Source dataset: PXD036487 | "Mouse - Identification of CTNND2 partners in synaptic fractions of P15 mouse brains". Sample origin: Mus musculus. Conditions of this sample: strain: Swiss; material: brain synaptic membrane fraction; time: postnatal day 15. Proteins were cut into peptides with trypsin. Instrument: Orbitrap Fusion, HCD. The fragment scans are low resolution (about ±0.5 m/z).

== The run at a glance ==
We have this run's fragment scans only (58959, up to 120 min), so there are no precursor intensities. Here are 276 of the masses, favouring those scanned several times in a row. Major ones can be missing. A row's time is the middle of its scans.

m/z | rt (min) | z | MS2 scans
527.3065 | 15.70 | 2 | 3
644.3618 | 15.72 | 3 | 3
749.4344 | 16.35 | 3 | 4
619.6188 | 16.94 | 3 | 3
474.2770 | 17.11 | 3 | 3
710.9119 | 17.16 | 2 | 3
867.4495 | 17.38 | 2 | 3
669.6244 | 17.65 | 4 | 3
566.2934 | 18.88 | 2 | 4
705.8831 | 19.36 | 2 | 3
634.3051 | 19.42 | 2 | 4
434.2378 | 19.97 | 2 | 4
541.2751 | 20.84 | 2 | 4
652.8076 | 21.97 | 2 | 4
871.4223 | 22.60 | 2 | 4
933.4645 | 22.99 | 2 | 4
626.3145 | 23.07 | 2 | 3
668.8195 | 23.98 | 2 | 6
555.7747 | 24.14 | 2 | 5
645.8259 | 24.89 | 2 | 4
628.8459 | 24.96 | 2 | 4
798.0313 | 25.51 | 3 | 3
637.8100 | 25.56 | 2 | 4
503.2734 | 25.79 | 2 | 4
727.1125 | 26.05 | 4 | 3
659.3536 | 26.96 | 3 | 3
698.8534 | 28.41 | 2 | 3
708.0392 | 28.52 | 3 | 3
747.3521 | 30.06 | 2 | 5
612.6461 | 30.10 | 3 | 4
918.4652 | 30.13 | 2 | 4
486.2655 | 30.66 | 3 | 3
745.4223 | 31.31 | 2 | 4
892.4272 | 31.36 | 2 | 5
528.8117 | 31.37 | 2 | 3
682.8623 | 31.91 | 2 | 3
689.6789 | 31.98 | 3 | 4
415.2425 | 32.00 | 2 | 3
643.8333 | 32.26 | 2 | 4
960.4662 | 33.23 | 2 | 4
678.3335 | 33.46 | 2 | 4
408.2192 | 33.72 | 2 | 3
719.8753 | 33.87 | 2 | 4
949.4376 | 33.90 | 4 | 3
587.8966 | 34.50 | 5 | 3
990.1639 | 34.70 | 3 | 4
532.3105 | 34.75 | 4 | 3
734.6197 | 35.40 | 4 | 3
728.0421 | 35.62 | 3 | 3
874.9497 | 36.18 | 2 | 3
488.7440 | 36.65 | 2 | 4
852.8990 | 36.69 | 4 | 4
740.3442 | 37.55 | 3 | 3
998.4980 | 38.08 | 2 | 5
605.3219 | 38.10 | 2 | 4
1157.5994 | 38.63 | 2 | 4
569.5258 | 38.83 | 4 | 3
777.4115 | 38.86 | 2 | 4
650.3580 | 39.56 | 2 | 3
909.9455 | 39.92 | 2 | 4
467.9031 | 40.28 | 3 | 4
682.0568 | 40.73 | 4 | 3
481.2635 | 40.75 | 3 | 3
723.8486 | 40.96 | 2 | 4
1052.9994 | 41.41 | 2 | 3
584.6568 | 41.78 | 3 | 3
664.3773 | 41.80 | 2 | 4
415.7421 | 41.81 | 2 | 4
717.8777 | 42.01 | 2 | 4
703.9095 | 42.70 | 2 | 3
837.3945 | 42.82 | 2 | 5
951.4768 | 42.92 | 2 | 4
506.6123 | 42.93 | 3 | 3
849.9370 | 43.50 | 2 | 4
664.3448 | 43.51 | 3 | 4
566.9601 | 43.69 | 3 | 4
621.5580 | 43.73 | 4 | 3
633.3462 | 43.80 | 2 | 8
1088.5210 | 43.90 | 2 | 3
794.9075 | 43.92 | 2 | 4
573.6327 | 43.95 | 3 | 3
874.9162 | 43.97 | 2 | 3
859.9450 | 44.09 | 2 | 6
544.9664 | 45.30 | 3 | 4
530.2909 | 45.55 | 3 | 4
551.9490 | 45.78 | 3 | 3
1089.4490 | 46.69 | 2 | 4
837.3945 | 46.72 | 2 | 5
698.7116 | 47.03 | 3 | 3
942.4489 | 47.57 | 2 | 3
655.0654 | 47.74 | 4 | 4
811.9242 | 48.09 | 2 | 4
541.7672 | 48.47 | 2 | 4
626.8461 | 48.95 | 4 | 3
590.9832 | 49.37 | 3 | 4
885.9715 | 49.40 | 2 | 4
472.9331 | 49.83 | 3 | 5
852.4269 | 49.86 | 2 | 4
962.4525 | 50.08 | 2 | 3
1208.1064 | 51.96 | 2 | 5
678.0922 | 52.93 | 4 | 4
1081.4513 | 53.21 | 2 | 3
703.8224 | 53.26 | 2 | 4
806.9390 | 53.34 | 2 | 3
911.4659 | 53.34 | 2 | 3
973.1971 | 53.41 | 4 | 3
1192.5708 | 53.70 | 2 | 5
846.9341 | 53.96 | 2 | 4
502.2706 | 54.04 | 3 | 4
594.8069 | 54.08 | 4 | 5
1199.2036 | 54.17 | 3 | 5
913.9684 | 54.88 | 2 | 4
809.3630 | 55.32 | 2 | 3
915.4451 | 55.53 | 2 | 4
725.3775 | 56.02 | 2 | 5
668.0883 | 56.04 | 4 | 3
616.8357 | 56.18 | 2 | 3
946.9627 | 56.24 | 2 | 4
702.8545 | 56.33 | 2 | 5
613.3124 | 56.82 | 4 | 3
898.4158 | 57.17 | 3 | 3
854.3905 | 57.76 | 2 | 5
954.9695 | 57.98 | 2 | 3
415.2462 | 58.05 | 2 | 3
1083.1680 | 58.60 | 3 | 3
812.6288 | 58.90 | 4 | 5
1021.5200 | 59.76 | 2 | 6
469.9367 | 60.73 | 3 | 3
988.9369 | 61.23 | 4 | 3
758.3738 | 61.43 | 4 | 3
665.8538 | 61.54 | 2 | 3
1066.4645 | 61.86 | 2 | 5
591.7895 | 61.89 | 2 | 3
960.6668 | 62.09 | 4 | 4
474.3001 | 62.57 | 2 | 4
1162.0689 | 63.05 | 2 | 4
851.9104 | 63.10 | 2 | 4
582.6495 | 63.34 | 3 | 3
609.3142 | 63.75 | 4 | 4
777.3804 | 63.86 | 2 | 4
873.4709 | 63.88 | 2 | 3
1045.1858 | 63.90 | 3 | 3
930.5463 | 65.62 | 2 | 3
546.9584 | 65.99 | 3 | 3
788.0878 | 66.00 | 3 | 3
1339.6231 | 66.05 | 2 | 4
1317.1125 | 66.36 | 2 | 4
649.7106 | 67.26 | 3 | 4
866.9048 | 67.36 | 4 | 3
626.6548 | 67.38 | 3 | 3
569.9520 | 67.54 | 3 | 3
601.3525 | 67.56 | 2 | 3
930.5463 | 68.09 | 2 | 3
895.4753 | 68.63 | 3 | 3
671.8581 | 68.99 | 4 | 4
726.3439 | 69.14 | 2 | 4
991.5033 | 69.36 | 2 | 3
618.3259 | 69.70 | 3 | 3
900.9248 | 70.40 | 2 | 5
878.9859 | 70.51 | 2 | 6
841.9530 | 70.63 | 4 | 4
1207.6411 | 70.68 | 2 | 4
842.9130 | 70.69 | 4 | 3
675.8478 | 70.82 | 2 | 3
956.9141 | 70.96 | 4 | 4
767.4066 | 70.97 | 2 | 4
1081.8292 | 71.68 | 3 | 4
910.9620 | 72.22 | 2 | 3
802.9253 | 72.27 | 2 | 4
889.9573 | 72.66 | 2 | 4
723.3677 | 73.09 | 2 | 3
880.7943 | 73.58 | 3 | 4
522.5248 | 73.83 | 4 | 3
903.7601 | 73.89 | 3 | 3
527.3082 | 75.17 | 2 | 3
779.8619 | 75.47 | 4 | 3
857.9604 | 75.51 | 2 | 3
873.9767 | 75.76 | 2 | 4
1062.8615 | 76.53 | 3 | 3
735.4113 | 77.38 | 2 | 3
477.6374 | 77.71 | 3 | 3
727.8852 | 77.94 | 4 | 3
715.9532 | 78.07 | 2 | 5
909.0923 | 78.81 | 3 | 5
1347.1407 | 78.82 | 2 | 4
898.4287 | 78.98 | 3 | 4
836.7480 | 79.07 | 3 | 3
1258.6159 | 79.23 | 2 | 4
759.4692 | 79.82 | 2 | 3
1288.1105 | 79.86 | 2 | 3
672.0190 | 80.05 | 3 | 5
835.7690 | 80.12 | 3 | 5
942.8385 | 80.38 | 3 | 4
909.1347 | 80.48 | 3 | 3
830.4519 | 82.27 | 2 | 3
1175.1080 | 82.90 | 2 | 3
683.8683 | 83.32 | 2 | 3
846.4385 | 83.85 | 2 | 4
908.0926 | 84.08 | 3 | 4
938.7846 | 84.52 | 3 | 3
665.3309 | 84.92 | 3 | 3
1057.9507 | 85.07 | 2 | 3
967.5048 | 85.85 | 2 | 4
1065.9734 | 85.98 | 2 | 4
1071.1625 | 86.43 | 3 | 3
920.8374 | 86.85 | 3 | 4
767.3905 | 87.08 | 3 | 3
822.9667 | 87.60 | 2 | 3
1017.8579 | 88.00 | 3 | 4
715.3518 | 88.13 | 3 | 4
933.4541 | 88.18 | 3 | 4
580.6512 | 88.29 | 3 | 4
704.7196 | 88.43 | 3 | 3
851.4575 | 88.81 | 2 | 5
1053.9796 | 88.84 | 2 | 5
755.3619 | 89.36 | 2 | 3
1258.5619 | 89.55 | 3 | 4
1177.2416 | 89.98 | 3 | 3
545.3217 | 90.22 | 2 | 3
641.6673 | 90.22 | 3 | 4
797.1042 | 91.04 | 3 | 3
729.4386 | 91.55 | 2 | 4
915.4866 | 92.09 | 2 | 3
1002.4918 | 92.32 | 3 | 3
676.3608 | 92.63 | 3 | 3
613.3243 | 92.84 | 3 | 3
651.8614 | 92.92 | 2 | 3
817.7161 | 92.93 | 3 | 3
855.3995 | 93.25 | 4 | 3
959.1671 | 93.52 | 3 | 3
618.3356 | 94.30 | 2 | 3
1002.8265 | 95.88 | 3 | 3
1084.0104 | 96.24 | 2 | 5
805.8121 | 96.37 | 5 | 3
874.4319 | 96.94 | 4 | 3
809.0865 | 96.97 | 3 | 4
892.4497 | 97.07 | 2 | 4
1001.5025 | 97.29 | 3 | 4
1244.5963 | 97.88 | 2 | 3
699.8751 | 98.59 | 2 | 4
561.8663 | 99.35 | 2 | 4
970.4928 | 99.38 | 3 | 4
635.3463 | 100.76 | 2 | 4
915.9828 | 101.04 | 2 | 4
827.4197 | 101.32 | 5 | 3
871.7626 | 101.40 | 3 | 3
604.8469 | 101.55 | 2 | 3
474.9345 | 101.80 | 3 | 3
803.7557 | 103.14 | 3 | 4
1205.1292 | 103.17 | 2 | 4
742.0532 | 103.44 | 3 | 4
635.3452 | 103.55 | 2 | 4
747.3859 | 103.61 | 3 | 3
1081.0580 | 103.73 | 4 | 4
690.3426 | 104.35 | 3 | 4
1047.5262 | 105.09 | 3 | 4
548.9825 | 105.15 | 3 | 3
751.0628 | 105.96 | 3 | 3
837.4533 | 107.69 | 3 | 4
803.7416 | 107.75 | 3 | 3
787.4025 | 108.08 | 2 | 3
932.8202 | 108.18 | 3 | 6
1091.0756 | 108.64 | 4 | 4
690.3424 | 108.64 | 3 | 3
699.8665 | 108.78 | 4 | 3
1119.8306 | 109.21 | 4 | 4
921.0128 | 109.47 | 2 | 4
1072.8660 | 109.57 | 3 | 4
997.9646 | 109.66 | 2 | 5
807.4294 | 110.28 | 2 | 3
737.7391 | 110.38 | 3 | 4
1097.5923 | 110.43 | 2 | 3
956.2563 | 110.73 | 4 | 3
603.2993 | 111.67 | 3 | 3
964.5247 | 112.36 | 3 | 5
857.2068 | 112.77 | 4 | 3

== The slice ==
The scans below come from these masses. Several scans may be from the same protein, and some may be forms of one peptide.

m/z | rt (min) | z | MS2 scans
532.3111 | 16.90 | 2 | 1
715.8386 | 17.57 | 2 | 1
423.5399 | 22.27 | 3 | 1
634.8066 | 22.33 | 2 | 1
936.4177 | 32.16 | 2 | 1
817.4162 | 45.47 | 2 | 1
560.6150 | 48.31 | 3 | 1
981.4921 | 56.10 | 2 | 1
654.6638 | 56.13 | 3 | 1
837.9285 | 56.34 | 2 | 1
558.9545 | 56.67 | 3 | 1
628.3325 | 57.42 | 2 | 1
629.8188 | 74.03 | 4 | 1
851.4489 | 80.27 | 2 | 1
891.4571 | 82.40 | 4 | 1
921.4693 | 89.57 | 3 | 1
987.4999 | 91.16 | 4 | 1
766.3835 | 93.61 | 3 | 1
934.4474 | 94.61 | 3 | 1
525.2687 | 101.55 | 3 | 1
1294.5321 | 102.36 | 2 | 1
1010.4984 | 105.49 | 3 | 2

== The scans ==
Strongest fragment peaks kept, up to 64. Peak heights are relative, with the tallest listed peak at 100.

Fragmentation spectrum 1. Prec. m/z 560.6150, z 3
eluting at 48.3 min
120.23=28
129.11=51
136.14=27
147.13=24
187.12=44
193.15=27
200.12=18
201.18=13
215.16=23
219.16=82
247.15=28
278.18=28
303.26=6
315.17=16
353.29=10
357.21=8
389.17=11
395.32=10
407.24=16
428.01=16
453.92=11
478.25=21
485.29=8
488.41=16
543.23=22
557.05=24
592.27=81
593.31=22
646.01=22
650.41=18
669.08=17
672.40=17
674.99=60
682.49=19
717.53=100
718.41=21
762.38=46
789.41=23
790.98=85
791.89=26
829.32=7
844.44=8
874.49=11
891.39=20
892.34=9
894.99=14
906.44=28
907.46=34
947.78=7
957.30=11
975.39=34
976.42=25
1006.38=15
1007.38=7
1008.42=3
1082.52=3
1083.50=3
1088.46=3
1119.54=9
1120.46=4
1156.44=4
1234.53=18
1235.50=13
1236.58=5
Ranked matches: {"VFAKDLDEGINAEMK": 0.99}
Protein: Cadherin-20 (Cdh20, Q9Z0M3)
Peak labels:
ion	m/z
y1	147.13
y2	278.18
y3	407.24
y4	478.25
y5	592.27
y6++	353.29
y7	762.38
y8	891.39
y9	1006.38
y10	1119.54
y11	1234.53
y13++	717.53
y14++	790.98
b2	247.15
b7	789.41
b7++	395.32
b9	975.39
b9++	488.41
b10	1088.46
y1-H2O	129.11
y3-H2O	389.17
b5-H2O	543.23
a2	219.16
Imm-F	120.23
y5 isotope	593.31
y8 isotope	892.34
b9 isotope	976.42
y9 isotope	1007.38
y10 isotope	1120.46
y11 isotope	1235.50

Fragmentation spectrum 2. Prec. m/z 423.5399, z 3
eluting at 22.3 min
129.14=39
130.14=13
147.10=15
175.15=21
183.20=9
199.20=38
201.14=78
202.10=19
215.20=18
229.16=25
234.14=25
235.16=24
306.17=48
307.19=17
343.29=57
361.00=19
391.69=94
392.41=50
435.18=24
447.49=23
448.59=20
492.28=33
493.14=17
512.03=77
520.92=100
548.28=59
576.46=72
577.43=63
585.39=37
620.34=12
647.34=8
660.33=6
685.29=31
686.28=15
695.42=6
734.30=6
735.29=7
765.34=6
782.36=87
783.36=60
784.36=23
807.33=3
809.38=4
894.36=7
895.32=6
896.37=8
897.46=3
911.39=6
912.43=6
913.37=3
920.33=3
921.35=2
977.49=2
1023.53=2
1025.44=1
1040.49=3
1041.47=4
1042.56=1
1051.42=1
Ranked matches: {"VEGSNPHLEMR": 0.99}
Protein: Cadherin-20 (Cdh20, Q9Z0M3)
Peak labels:
ion	m/z
y1	175.15
y2	306.17
y3	435.18
y4	548.28
y5	685.29
y5++	343.29
y6	782.36
y6++	391.69
y7	896.37
y8++	492.28
y9	1040.49
y9++	520.92
y10++	585.39
b2	229.16
b7++	361.00
y6-NH3	765.34
a2	201.14
y5 isotope	686.28
y7 isotope	897.46

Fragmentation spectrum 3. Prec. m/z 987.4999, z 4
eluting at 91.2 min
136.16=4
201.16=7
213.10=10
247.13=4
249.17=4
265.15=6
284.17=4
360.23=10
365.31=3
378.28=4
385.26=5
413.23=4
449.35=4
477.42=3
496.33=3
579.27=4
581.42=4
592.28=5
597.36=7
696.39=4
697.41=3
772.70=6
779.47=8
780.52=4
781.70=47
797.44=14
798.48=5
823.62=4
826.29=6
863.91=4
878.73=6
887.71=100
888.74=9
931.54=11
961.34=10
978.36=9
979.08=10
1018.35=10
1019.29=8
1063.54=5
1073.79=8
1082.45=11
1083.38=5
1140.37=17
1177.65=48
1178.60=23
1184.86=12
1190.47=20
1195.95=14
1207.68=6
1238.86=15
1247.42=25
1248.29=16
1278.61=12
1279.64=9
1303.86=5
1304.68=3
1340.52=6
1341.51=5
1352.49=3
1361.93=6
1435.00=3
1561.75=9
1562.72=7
Ranked matches: {"YTIVDGDGADAFDINTDQNFQVGIITVKKPLSFESK at M+1": 0.60, "YTIVDGDGADAFDINTDQN(deam)FQVGIITVKKPLSFESK": 0.15, "other": 0.25}
The extra dalton could be deamidation or an isotope peak.
Protein: Cadherin-20 (Cdh20, Q9Z0M3), if the peptide is right
Peak labels (first sequence):
ion	m/z
y5	597.36
y9	1063.54
y15++	823.62
y16++	887.71
y17++	961.34
y18++	1018.35
y19++	1082.45
y22++	1247.42
y23++	1303.86
y25++	1435.00
b2	265.15
b3	378.28
b4	477.42
b5	592.28
b13	1340.52
y5-H2O	579.27
b2-H2O	247.13
b3-H2O	360.23
a4	449.35
y21++ or y33+++	1190.47
b29-NH3++ or b29-H2O++	1561.75
b13 isotope	1341.51

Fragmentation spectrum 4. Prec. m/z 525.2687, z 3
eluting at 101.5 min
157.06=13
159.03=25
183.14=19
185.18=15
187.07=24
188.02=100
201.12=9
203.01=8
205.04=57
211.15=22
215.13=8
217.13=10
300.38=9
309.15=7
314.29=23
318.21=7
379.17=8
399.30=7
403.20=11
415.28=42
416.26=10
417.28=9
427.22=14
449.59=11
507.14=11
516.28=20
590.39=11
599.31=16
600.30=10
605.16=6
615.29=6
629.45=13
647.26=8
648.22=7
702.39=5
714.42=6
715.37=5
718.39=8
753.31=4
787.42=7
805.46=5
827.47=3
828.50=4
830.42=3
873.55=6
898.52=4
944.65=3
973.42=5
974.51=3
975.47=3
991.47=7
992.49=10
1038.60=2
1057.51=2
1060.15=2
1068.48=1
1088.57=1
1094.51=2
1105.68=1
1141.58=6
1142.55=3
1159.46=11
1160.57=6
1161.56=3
Ranked matches: {"LAELYGASEGPAPLW": 0.99}
Protein: Cadherin-20 (Cdh20, Q9Z0M3)
Peak labels:
ion	m/z
y1	205.04
y2	318.21
y3	415.28
b2	185.18
b3	314.29
b4	427.22
b5	590.39
b6	647.26
b7	718.39
b8	805.46
b8++	403.20
b10	991.47
b11	1088.57
b12	1159.46
y1-H2O	187.07
y1-NH3	188.02
b8-H2O	787.42
b10-H2O	973.42
b12-H2O	1141.58
a2	157.06
a4	399.30
Imm-W	159.03
y3 isotope	416.26
b10-H2O isotope	974.51
b12-H2O isotope	1142.55
b12 isotope	1160.57

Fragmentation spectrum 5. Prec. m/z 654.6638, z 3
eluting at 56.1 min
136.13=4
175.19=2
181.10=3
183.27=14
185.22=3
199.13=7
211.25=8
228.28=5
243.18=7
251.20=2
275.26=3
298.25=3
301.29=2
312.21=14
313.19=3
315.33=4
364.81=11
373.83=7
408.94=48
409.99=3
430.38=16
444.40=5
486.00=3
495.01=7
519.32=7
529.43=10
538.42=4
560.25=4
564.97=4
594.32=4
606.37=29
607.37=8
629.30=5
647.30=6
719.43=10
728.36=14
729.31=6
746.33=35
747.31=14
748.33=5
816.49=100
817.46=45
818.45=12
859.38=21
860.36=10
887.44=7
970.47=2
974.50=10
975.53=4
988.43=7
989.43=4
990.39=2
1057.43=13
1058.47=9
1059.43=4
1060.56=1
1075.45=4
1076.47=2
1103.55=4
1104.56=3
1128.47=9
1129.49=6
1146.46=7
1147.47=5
Ranked matches: {"HYQMSVLESAPISSTVGR": 0.99}
Protein: Cadherin-20 (Cdh20, Q9Z0M3)
Peak labels:
ion	m/z
y1	175.19
y5	519.32
y6	606.37
y7	719.43
y8	816.49
y8++	408.94
y9	887.44
y9++	444.40
y10	974.50
y11	1103.55
b4	560.25
b5	647.30
b6	746.33
b6++	373.83
b7	859.38
b7++	430.38
b8	988.43
b9	1075.45
b9++	538.42
b10	1146.46
b5-H2O	629.30
b6-H2O	728.36
b6-H2O++	364.81
b8-H2O	970.47
b9-H2O	1057.43
b9-H2O++	529.43
b10-H2O	1128.47
Imm-Y	136.13
y6 isotope	607.37
b6 isotope	747.31
y8 isotope	817.46
b7 isotope	860.36
y10 isotope	975.53
b8 isotope	989.43
b9-H2O isotope	1058.47
b9 isotope	1076.47
y11 isotope	1104.56
b10 isotope	1147.47

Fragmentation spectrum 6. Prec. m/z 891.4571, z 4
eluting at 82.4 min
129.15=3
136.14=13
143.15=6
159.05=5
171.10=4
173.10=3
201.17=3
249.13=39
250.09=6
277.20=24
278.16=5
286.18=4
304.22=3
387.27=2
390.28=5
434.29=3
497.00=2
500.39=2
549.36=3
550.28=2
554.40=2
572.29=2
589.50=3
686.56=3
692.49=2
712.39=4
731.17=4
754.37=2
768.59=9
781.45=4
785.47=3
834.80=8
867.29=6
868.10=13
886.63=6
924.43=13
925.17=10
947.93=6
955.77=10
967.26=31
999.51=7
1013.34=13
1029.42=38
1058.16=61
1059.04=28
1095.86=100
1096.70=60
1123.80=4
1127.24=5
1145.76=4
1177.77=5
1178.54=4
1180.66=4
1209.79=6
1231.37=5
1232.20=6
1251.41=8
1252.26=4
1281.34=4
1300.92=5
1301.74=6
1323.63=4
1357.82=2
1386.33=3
Ranked matches: {"YILSGEGAGIVFTIDDTTGDIHAIQRLDREER at M+2": 0.85, "other": 0.15}
Protein: Cadherin-20 (Cdh20, Q9Z0M3)
Peak labels:
ion	m/z
y2	304.22
y4	589.50
y12++	768.59
y16++	955.77
y19++	1127.24
y20++	1177.77
y21++	1251.41
y21+++	834.80
y22++	1300.92
y24+++	924.43
y26+++	967.26
y29+++	1058.16
y30+++	1095.86
b2	277.20
b3	390.28
y2-H2O	286.18
b17-H2O++	868.10
a2	249.13
y17++ or b20++	1013.34
parent-H2O++++	886.63
Imm-Y	136.14

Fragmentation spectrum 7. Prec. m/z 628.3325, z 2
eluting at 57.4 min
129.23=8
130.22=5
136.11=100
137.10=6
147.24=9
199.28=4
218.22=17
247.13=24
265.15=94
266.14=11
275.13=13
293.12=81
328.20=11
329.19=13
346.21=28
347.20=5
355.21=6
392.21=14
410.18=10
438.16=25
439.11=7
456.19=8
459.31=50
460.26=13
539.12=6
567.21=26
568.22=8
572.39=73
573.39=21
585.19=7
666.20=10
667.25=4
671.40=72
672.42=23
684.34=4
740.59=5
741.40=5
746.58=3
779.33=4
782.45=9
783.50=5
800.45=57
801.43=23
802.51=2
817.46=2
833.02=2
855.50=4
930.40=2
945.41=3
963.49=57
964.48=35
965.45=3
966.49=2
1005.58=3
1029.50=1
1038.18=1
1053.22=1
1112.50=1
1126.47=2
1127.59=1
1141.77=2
Ranked matches: {"EYYEVIIQAK": 0.99}
Protein: Cadherin-20 (Cdh20, Q9Z0M3)
Peak labels:
ion	m/z
y1	147.24
y2	218.22
y3	346.21
y4	459.31
y5	572.39
y6	671.40
y7	800.45
y8	963.49
b2	293.12
b3	456.19
b4	585.19
b5	684.34
y1-H2O	129.23
y3-H2O	328.20
y3-NH3	329.19
y7-H2O	782.45
b2-H2O	275.13
b3-H2O	438.16
b4-H2O	567.21
b5-H2O	666.20
b6-H2O	779.33
a2	265.15
Imm-Y	136.11
y4 isotope	460.26
y5 isotope	573.39
b5-H2O isotope	667.25
y6 isotope	672.42
y7 isotope	801.43
y8 isotope	964.48

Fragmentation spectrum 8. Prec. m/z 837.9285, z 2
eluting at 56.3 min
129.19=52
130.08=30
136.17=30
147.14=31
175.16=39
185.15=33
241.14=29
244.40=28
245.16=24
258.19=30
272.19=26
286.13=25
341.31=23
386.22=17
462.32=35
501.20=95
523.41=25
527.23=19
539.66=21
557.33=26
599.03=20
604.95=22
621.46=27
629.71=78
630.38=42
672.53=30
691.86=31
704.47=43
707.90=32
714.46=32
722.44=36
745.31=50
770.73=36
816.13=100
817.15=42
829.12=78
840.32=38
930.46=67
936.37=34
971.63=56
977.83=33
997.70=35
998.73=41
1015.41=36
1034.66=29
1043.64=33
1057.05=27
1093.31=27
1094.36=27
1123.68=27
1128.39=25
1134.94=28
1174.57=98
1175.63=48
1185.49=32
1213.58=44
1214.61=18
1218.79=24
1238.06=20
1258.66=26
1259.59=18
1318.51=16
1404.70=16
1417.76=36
Ranked matches: {"TRQDMLPEIESLSR": 0.99}
Protein: Cadherin-20 (Cdh20, Q9Z0M3)
Peak labels:
ion	m/z
y1	175.16
y4	462.32
y6	704.47
y8	930.46
y9	1043.64
y10	1174.57
y12	1417.76
b2	258.19
b3	386.22
b4	501.20
b6	745.31
b8	971.63
b10	1213.58
b2-NH3	241.14
parent-H2O++	829.12
y10 isotope	1175.63
b10 isotope	1214.61

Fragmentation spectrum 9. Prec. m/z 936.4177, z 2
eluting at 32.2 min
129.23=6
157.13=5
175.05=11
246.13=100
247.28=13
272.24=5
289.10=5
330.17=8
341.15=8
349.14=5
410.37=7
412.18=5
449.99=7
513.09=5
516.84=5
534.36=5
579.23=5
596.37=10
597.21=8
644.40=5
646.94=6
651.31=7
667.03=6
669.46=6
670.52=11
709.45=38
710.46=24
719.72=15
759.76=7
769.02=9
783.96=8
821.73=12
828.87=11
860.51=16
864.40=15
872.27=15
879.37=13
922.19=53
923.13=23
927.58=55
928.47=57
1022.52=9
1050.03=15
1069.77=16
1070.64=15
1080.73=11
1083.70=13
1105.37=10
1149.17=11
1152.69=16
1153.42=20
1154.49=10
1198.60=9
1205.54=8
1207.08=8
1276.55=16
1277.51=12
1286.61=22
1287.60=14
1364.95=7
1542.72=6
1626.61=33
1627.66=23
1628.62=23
Ranked matches: {"(ac)-MRHEAPMQMASAQDAR": 0.90}
Protein: Ras-related protein Rab-3C (Rab3c, P62823)
Peak labels:
ion	m/z
y1	175.05
y2	246.13
y11	1205.54
y12	1276.55
y14	1542.72
b2	330.17
b4	596.37
b5	667.03
b14	1626.61
y1-H2O	157.13
b3-NH3	449.99
b4-NH3	579.23
parent-H2O++	927.58
y12 isotope	1277.51
b14 isotope	1627.66

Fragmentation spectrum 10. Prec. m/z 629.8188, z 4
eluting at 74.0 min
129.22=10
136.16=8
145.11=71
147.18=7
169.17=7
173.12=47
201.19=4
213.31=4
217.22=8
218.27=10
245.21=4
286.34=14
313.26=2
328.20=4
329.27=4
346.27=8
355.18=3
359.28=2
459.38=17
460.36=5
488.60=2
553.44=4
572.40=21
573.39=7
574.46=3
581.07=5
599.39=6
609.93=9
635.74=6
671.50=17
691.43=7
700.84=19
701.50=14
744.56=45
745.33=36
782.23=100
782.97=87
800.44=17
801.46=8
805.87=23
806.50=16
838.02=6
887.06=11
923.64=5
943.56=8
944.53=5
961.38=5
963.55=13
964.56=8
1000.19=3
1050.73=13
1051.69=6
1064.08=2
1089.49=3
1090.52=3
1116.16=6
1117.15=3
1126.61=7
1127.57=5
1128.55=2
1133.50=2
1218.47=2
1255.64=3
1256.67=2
Compared with scan 7, this peptide measures about 1260.60 Da heavier. Recurring here: that scan's y1, y2, y3, y4, y5, y6, y7 and y8.
Ranked matches: {"TALMNMDREAKEYYEVIIQAK": 0.99}
Protein: Cadherin-20 (Cdh20, Q9Z0M3)
Peak labels:
ion	m/z
y1	147.18
y2	218.27
y3	346.27
y4	459.38
y5	572.40
y6	671.50
y7	800.44
y8	963.55
y9	1126.61
y10	1255.64
y17++	1050.73
y17+++	700.84
y18++	1116.16
y18+++	744.56
y19+++	782.23
y20+++	805.87
b2	173.12
b3	286.34
b10	1133.50
b15++	923.64
y1-H2O	129.22
y2-NH3	201.19
y3-H2O	328.20
y3-NH3	329.27
a2	145.11
Imm-Y	136.16
y4 isotope	460.36
y5 isotope	573.39
y7 isotope	801.46
y8 isotope	964.56
y9 isotope	1127.57
y10 isotope	1256.67

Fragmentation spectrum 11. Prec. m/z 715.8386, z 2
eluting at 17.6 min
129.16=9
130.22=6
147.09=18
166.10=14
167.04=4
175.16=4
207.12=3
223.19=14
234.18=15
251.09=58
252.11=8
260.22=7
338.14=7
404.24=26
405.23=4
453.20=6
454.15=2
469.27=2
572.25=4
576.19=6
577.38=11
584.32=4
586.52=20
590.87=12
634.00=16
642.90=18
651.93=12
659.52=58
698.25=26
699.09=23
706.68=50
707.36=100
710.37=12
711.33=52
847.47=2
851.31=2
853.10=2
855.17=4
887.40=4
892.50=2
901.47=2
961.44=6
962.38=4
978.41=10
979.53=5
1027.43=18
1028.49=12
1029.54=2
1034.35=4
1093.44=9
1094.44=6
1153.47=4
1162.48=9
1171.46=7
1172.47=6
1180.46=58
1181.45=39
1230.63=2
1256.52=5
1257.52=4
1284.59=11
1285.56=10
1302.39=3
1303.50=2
Ranked matches: {"LHSDMDRGDGSIK": 0.99}
Protein: Cadherin-20 (Cdh20, Q9Z0M3)
Peak labels:
ion	m/z
y1	147.09
y2	260.22
y4	404.24
y6	576.19
y8	847.47
y9	978.41
y10	1093.44
y11	1180.46
y11++	590.87
y12++	659.52
b2	251.09
b3	338.14
b4	453.20
b5	584.32
b9	1027.43
b11	1171.46
b11++	586.52
b12	1284.59
b12++	642.90
y1-H2O	129.16
y9-NH3	961.44
y11-H2O	1162.48
b11-H2O	1153.47
b11-H2O++	577.38
a2	223.19
a12	1256.52
parent-H2O++	706.68
y4 isotope	405.23
b4 isotope	454.15
y9-NH3 isotope	962.38
y9 isotope	979.53
b9 isotope	1028.49
y10 isotope	1094.44
b11 isotope	1172.47
y11 isotope	1181.45
b12 isotope	1285.56

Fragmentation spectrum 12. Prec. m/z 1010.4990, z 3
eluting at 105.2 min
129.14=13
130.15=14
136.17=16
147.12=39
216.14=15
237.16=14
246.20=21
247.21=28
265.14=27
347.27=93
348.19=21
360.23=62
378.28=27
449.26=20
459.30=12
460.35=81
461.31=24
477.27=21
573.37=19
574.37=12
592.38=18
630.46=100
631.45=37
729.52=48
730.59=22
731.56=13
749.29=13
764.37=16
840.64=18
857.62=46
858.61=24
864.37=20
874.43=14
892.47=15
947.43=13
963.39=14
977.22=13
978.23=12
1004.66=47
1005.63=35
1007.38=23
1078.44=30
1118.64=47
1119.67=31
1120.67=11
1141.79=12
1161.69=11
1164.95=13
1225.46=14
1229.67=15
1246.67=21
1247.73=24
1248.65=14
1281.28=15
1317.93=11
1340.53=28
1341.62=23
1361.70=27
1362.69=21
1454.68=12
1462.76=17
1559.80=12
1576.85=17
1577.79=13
Ranked matches: {"YTIVDGDGADAFDINTDQNFQVGIITVK": 0.99}
Protein: Cadherin-20 (Cdh20, Q9Z0M3)
Peak labels:
ion	m/z
y1	147.12
y2	246.20
y3	347.27
y4	460.35
y5	573.37
y6	630.46
y7	729.52
y8	857.62
y9	1004.66
y10	1118.64
y11	1246.67
y12	1361.70
y13	1462.76
y14	1576.85
b2	265.14
b3	378.28
b4	477.27
b5	592.38
b7	764.37
b9	892.47
b10	1007.38
b11	1078.44
b12	1225.46
b13	1340.53
y1-H2O	129.14
y1-NH3	130.15
y8-NH3	840.64
y14-NH3	1559.80
b2-H2O	247.21
b3-H2O	360.23
b4-H2O	459.30
b9-H2O	874.43
b18-H2O++	947.43
a2	237.16
a4	449.26
Imm-Y	136.17
y4 isotope	461.31
y6 isotope	631.45
y7 isotope	730.59
y8 isotope	858.61
y9 isotope	1005.63
y10 isotope	1119.67
b13 isotope	1341.62
y12 isotope	1362.69
y14 isotope	1577.79

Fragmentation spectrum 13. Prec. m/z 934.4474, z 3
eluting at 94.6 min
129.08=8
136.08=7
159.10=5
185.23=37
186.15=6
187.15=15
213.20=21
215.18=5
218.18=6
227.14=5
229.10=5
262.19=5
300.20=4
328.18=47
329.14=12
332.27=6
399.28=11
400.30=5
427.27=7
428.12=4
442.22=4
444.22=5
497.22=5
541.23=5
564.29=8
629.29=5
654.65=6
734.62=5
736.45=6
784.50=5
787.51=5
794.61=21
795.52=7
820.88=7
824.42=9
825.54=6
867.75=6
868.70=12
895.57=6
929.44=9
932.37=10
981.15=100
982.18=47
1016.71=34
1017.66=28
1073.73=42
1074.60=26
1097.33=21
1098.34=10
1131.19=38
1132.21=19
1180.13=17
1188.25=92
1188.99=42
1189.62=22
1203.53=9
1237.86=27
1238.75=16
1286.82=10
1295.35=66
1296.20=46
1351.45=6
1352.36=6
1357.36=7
Ranked matches: {"VLDVNDNAPEFPRFYEAFICENAK": 0.99}
Protein: Cadherin-20 (Cdh20, Q9Z0M3)
Peak labels:
ion	m/z
y2	218.18
y3	332.27
y5	564.29
y7	824.42
y8	895.57
y13++	794.61
y15++	932.37
y16++	981.15
y17++	1016.71
y18++	1073.73
y19++	1131.19
y20++	1188.25
y21++	1237.86
y22++	1295.35
b2	213.20
b3	328.18
b4	427.27
b5	541.23
b13++	734.62
y1-H2O	129.08
y4-NH3	444.22
a2	185.23
a3	300.20
a4	399.28
Imm-Y	136.08

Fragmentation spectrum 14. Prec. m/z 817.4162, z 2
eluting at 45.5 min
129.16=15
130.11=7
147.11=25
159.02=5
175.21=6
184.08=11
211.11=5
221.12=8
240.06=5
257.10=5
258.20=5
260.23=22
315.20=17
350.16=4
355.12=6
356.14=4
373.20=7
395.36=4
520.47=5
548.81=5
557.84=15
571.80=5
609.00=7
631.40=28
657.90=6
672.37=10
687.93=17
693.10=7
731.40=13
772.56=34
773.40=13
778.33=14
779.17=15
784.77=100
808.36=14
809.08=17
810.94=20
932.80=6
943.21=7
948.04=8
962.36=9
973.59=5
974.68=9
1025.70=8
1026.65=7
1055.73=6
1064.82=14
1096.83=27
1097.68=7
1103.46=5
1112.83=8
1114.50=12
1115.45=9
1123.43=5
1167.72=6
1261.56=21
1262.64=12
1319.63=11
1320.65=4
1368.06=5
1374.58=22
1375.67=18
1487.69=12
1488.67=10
Ranked matches: {"TGRPMEPESEFIIK": 0.99}
Protein: Cadherin-20 (Cdh20, Q9Z0M3)
Peak labels:
ion	m/z
y1	147.11
y2	260.23
y3	373.20
y4	520.47
y11	1319.63
b2	159.02
b3	315.20
b6	672.37
b10	1114.50
b10++	557.84
b11	1261.56
b12	1374.58
b12++	687.93
b13	1487.69
y1-H2O	129.16
b4-NH3	395.36
y5-H2O or b11++	631.40
parent-H2O++	808.36
b10 isotope	1115.45
b11 isotope	1262.64
y11 isotope	1320.65
b12 isotope	1375.67
b13 isotope	1488.67

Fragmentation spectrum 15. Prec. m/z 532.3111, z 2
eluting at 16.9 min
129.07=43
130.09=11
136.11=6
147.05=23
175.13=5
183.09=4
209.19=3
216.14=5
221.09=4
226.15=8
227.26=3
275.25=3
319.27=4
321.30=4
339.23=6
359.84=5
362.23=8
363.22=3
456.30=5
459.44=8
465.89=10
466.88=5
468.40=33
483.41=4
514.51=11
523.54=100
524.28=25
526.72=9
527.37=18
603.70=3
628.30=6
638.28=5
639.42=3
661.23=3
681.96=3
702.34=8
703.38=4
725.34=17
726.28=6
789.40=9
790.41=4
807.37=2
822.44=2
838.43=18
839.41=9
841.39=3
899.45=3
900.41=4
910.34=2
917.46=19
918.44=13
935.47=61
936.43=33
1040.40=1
Ranked matches: {"KPLSFESKK": 0.99}
Protein: Cadherin-20 (Cdh20, Q9Z0M3)
Peak labels:
ion	m/z
y1	147.05
y2	275.25
y3	362.23
y5	638.28
y6	725.34
y7	838.43
y8	935.47
y8++	468.40
b2	226.15
b3	339.23
b6	702.34
b7	789.40
b8	917.46
y1-H2O	129.07
b2-NH3	209.19
b3-H2O	321.30
b8-H2O	899.45
b8-NH3	900.41
parent-H2O++	523.54
parent-NH3++	524.28
b6 isotope	703.38
y6 isotope	726.28
b7 isotope	790.41
y7 isotope	839.41
y8 isotope	936.43

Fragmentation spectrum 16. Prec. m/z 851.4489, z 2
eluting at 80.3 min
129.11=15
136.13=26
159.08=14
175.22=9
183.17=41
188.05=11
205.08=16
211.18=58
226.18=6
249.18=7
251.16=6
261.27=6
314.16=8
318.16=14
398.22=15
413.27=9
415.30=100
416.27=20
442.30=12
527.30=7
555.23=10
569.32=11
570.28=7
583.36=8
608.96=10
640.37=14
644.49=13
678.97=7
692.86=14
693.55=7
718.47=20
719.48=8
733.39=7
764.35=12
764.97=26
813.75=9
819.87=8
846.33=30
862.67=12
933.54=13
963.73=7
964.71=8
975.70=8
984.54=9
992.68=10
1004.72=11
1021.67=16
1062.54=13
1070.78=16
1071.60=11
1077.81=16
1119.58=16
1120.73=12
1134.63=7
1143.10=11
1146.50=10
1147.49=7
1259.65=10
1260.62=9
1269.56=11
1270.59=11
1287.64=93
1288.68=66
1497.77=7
Against scan 4, the neutral mass is about 128.10 Da heavier. Recurring here: scan 4's y1, y2 and y3. Shifted by that mass: scan 4's b3 to 442.30 (b4 here), b4 to 555.23 (b5 here), b5 to 718.47 (b6 here), b7 to 846.33 (b8 here), b8 to 933.54 (b9 here).
Ranked matches: {"KLAELYGASEGPAPLW": 0.99}
Protein: Cadherin-20 (Cdh20, Q9Z0M3)
Peak labels:
ion	m/z
y1	205.08
y2	318.16
y3	415.30
y5	583.36
y6	640.37
y10	984.54
y12	1260.62
b4	442.30
b5	555.23
b6	718.47
b8	846.33
b9	933.54
b10	1062.54
b11	1119.58
b12++	608.96
b13	1287.64
b13++	644.49
b14++	692.86
b15	1497.77
y1-NH3	188.05
y3-NH3	398.22
b13-H2O	1269.56
a5	527.30
a13	1259.65
Imm-Y	136.13
Imm-W	159.08
y3 isotope	416.27
b6 isotope	719.48
b11 isotope	1120.73
b13 isotope	1288.68

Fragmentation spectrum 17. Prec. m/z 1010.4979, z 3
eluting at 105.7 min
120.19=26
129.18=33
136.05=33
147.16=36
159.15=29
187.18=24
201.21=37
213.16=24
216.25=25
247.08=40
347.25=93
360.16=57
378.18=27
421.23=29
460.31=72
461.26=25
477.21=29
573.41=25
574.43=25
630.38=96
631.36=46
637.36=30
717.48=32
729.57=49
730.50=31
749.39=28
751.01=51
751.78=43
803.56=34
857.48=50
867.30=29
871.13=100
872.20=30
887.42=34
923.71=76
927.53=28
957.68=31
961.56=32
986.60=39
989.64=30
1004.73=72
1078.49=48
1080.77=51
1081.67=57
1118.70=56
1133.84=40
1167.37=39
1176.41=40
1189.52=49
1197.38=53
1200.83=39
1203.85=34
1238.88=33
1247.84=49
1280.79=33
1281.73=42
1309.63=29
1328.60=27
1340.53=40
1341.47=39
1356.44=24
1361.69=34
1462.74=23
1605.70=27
The same precursor as scan 12. Shared peaks include scan 12's y4, y5, y6, y7, y8, y10, y12 and y13.
Ranked matches: {"YTIVDGDGADAFDINTDQNFQVGIITVK": 0.99}
Protein: Cadherin-20 (Cdh20, Q9Z0M3)
Peak labels:
ion	m/z
y1	147.16
y3	347.25
y4	460.31
y5	573.41
y6	630.38
y7	729.57
y8	857.48
y10	1118.70
y12	1361.69
y13	1462.74
y21++	1133.84
b3	378.18
b4	477.21
b11	1078.49
b13	1340.53
b22++	1200.83
y1-H2O	129.18
b2-H2O	247.08
b3-H2O	360.16
Imm-F	120.19
Imm-Y	136.05
y4 isotope	461.26
y6 isotope	631.36
y7 isotope	730.50
b13 isotope	1341.47

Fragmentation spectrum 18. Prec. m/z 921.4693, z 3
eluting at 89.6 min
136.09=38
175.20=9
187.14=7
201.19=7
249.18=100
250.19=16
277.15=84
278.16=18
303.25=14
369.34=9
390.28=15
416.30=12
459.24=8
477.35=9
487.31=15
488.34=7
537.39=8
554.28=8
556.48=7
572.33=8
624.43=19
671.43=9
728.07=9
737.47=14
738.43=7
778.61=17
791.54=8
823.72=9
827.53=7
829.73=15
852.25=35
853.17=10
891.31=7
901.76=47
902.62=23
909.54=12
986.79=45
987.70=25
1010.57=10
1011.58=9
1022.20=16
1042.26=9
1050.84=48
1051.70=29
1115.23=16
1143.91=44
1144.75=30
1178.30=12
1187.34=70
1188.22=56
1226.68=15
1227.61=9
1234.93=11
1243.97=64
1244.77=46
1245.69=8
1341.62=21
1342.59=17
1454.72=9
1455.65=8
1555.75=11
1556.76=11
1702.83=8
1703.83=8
Ranked matches: {"YILSGEGAGIVFTIDDTTGDIHAIQR": 0.99}
Protein: Cadherin-20 (Cdh20, Q9Z0M3)
Peak labels:
ion	m/z
y1	175.20
y2	303.25
y3	416.30
y4	487.31
y5	624.43
y6	737.47
y6++	369.34
y8	909.54
y9	1010.57
y10++	556.48
y11	1226.68
y12	1341.62
y12++	671.43
y13	1454.72
y13++	728.07
y14	1555.75
y14++	778.61
y15	1702.83
y16++	901.76
y18++	986.79
y19++	1022.20
y20++	1050.84
y21++	1115.23
y22++	1143.91
y23++	1187.34
y24++	1243.97
y24+++	829.73
b2	277.15
b3	390.28
b4	477.35
b8	791.54
y8-H2O	891.31
y23-H2O++	1178.30
b4-H2O	459.24
a2	249.18
y15++ or y7	852.25
Imm-Y	136.09
y6 isotope	738.43
y11 isotope	1227.61
y12 isotope	1342.59
y13 isotope	1455.65
y14 isotope	1556.76
y15 isotope	1703.83

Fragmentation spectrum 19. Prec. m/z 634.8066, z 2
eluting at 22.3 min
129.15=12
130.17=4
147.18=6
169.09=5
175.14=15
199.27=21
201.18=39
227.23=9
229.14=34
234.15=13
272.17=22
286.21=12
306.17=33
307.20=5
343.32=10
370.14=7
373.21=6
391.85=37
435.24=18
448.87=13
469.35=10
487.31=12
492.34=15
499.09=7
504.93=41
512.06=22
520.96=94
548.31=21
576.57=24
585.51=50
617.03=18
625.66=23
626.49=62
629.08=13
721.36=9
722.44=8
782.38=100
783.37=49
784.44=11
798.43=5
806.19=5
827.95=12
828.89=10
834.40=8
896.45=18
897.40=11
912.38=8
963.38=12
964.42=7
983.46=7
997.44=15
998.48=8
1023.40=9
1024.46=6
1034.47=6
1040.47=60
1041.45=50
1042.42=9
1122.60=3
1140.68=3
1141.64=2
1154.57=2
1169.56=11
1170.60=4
The same neutral mass as scan 2, at another charge and at about the same time. Recurring here: that scan's y5++, y6, y6++, y7, y8++, y9, y9++ and y10++.
Ranked matches: {"VEGSNPHLEMR": 0.99}
Protein: Cadherin-20 (Cdh20, Q9Z0M3)
Peak labels:
ion	m/z
y1	175.14
y2	306.17
y3	435.24
y4	548.31
y5++	343.32
y6	782.38
y6++	391.85
y7	896.45
y7++	448.87
y8	983.46
y8++	492.34
y9	1040.47
y9++	520.96
y10	1169.56
y10++	585.51
b2	229.14
b3	286.21
b4	373.21
b5	487.31
b7	721.36
b8	834.40
b9	963.38
y9-NH3	1023.40
a2	201.18
parent-H2O++	625.66
y6 isotope	783.37
y7 isotope	897.40
b9 isotope	964.42
y9-NH3 isotope	1024.46
y9 isotope	1041.45
y10 isotope	1170.60

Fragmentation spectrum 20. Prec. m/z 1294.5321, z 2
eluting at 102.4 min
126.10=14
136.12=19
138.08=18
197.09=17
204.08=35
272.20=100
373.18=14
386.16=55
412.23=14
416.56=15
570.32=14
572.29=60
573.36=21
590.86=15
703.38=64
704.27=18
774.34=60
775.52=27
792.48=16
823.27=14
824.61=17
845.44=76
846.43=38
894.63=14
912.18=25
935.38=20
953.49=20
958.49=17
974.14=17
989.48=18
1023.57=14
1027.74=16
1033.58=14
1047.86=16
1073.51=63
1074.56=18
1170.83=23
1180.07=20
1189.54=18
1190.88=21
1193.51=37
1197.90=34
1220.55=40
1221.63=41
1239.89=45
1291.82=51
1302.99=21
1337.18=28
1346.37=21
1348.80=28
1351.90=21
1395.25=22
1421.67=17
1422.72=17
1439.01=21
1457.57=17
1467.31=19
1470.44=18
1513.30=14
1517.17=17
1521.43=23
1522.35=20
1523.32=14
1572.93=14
Ranked matches: {"YDDEGGGEEDTEAFDIAAMWNPR": 0.99}
Protein: Cadherin-20 (Cdh20, Q9Z0M3)
Peak labels:
ion	m/z
y2	272.20
y3	386.16
y4	572.29
y5	703.38
y6	774.34
y7	845.44
y8	958.49
y9	1073.51
y10	1220.55
y11	1291.82
y19++	1033.58
b8	823.27
y4 isotope	573.36
y5 isotope	704.27
y6 isotope	775.52
y7 isotope	846.43
y9 isotope	1074.56

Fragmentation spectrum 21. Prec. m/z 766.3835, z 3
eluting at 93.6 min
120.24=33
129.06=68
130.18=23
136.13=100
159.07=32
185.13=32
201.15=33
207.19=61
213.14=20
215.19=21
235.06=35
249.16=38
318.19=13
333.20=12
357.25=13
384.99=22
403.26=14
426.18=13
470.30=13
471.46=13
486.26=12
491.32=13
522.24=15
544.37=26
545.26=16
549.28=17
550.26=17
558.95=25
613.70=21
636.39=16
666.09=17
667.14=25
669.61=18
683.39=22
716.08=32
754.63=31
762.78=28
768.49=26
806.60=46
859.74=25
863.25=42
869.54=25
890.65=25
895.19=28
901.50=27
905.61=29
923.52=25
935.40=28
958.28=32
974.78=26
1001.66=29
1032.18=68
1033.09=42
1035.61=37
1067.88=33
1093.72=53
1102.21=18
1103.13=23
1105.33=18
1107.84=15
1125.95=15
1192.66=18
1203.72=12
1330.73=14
Ranked matches: {"YADDSFTSAFVSTVGIDFKVK": 0.90}
Protein: Ras-related protein Rab-3C (Rab3c, P62823)
Peak labels:
ion	m/z
y5	636.39
y7	806.60
y8	905.61
y10	1093.72
y11	1192.66
y18++	974.78
y19++	1032.18
y20++	1067.88
b2	235.06
b9	958.28
b10	1105.33
y1-H2O	129.06
y3-NH3	357.25
b10-H2O++	544.37
a2	207.19
Imm-F	120.24
Imm-Y	136.13

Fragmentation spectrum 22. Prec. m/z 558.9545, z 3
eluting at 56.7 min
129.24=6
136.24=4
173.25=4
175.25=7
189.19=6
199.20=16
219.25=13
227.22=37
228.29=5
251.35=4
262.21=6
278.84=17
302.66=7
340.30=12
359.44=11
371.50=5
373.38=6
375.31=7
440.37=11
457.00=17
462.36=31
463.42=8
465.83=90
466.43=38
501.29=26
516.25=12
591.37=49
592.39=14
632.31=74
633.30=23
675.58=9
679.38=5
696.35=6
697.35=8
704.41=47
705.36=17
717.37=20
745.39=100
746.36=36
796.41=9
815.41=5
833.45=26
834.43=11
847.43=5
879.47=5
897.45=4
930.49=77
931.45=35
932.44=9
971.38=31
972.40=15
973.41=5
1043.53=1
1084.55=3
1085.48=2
The same neutral mass as scan 8, at another charge and at about the same time. Recurring here: that scan's b4, b6, b8, y1, y4, y6, y8 and y9.
Ranked matches: {"TRQDMLPEIESLSR": 0.99}
Protein: Cadherin-20 (Cdh20, Q9Z0M3)
Peak labels:
ion	m/z
y1	175.25
y2	262.21
y3	375.31
y4	462.36
y5	591.37
y6	704.41
y7	833.45
y8	930.49
y8++	465.83
y9	1043.53
b4	501.29
b4++	251.35
b5	632.31
b6	745.39
b6++	373.38
b8	971.38
b9	1084.55
y7-H2O	815.41
y8-H2O++	457.00
a6	717.37
y4 isotope	463.42
y5 isotope	592.39
b5 isotope	633.30
y6 isotope	705.36
b6 isotope	746.36
y7 isotope	834.43
y8 isotope	931.45
b8 isotope	972.40
b9 isotope	1085.48

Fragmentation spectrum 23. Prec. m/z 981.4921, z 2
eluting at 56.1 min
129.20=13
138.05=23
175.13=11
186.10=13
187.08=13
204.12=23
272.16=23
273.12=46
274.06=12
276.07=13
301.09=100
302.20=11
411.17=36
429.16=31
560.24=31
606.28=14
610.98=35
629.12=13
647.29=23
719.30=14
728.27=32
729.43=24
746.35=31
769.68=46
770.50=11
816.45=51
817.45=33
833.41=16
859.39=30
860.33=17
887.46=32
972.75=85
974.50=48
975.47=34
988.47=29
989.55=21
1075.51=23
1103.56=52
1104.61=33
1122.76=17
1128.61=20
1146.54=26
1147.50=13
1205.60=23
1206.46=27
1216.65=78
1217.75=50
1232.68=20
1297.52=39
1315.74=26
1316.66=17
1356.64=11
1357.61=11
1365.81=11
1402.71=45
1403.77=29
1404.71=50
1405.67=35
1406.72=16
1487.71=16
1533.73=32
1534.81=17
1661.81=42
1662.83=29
Same neutral mass as scan 5, at another charge and at about the same time. Shared peaks include that scan's b10, y1, y6, y7, y8, y9, y10 and y11.
Ranked matches: {"HYQMSVLESAPISSTVGR": 0.99}
Protein: Cadherin-20 (Cdh20, Q9Z0M3)
Peak labels:
ion	m/z
y1	175.13
y6	606.28
y7	719.30
y8	816.45
y9	887.46
y10	974.50
y11	1103.56
y12	1216.65
y13	1315.74
y14	1402.71
y15	1533.73
y16	1661.81
b2	301.09
b3	429.16
b4	560.24
b5	647.29
b6	746.35
b7	859.39
b8	988.47
b9	1075.51
b10	1146.54
b12	1356.64
b3-H2O	411.17
b5-H2O	629.12
b6-H2O	728.27
a2	273.12
parent-H2O++	972.75
y8 isotope	817.45
b7 isotope	860.33
y10 isotope	975.47
b8 isotope	989.55
y11 isotope	1104.61
b10 isotope	1147.50
y12 isotope	1217.75
y13 isotope	1316.66
b12 isotope	1357.61
y14 isotope	1403.77
y15 isotope	1534.81
y16 isotope	1662.83

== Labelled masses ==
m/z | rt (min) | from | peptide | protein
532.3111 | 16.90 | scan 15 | KPLSFESKK | Cdh20
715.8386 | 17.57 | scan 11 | LHSDMDRGDGSIK | Cdh20
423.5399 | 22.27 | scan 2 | VEGSNPHLEMR | Cdh20
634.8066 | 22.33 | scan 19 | VEGSNPHLEMR | Cdh20
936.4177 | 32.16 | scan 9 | (ac)-MRHEAPMQMASAQDAR | Rab3c
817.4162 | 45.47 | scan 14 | TGRPMEPESEFIIK | Cdh20
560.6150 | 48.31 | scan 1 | VFAKDLDEGINAEMK | Cdh20
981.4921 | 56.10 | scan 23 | HYQMSVLESAPISSTVGR | Cdh20
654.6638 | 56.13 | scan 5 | HYQMSVLESAPISSTVGR | Cdh20
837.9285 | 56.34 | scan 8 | TRQDMLPEIESLSR | Cdh20
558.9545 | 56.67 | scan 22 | TRQDMLPEIESLSR | Cdh20
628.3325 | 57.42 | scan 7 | EYYEVIIQAK | Cdh20
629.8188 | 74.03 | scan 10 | TALMNMDREAKEYYEVIIQAK | Cdh20
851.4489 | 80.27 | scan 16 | KLAELYGASEGPAPLW | Cdh20
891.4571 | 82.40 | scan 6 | YILSGEGAGIVFTIDDTTGDIHAIQRLDREER at M+2 | Cdh20
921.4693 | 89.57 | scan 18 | YILSGEGAGIVFTIDDTTGDIHAIQR | Cdh20
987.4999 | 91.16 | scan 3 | YTIVDGDGADAFDINTDQNFQVGIITVKKPLSFESK at M+1 (uncertain) | Cdh20, if the peptide is right
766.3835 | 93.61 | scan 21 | YADDSFTSAFVSTVGIDFKVK | Rab3c
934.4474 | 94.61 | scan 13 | VLDVNDNAPEFPRFYEAFICENAK | Cdh20
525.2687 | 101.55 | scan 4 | LAELYGASEGPAPLW | Cdh20
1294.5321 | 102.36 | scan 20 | YDDEGGGEEDTEAFDIAAMWNPR | Cdh20
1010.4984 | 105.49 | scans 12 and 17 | YTIVDGDGADAFDINTDQNFQVGIITVK | Cdh20

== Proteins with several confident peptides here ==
- Scans 1, 2, 4, 5, 6, 7, 8, 10, 11, 12, 13, 14, 15, 16, 17, 18, 19, 20, 22 and 23: 16 peptides of Cadherin-20 (Cdh20, Q9Z0M3). These scans cover residues 83-127, 141-154, 225-245, 278-347, 353-363, 484-507, 665-687, 697-710 and 786-801 of its 801 residues. Scan 3 may belong here too.
- Scans 9 and 21: 2 peptides of Ras-related protein Rab-3C (Rab3c, P62823). These scans cover residues 1-16 and 50-70 of its 227 residues.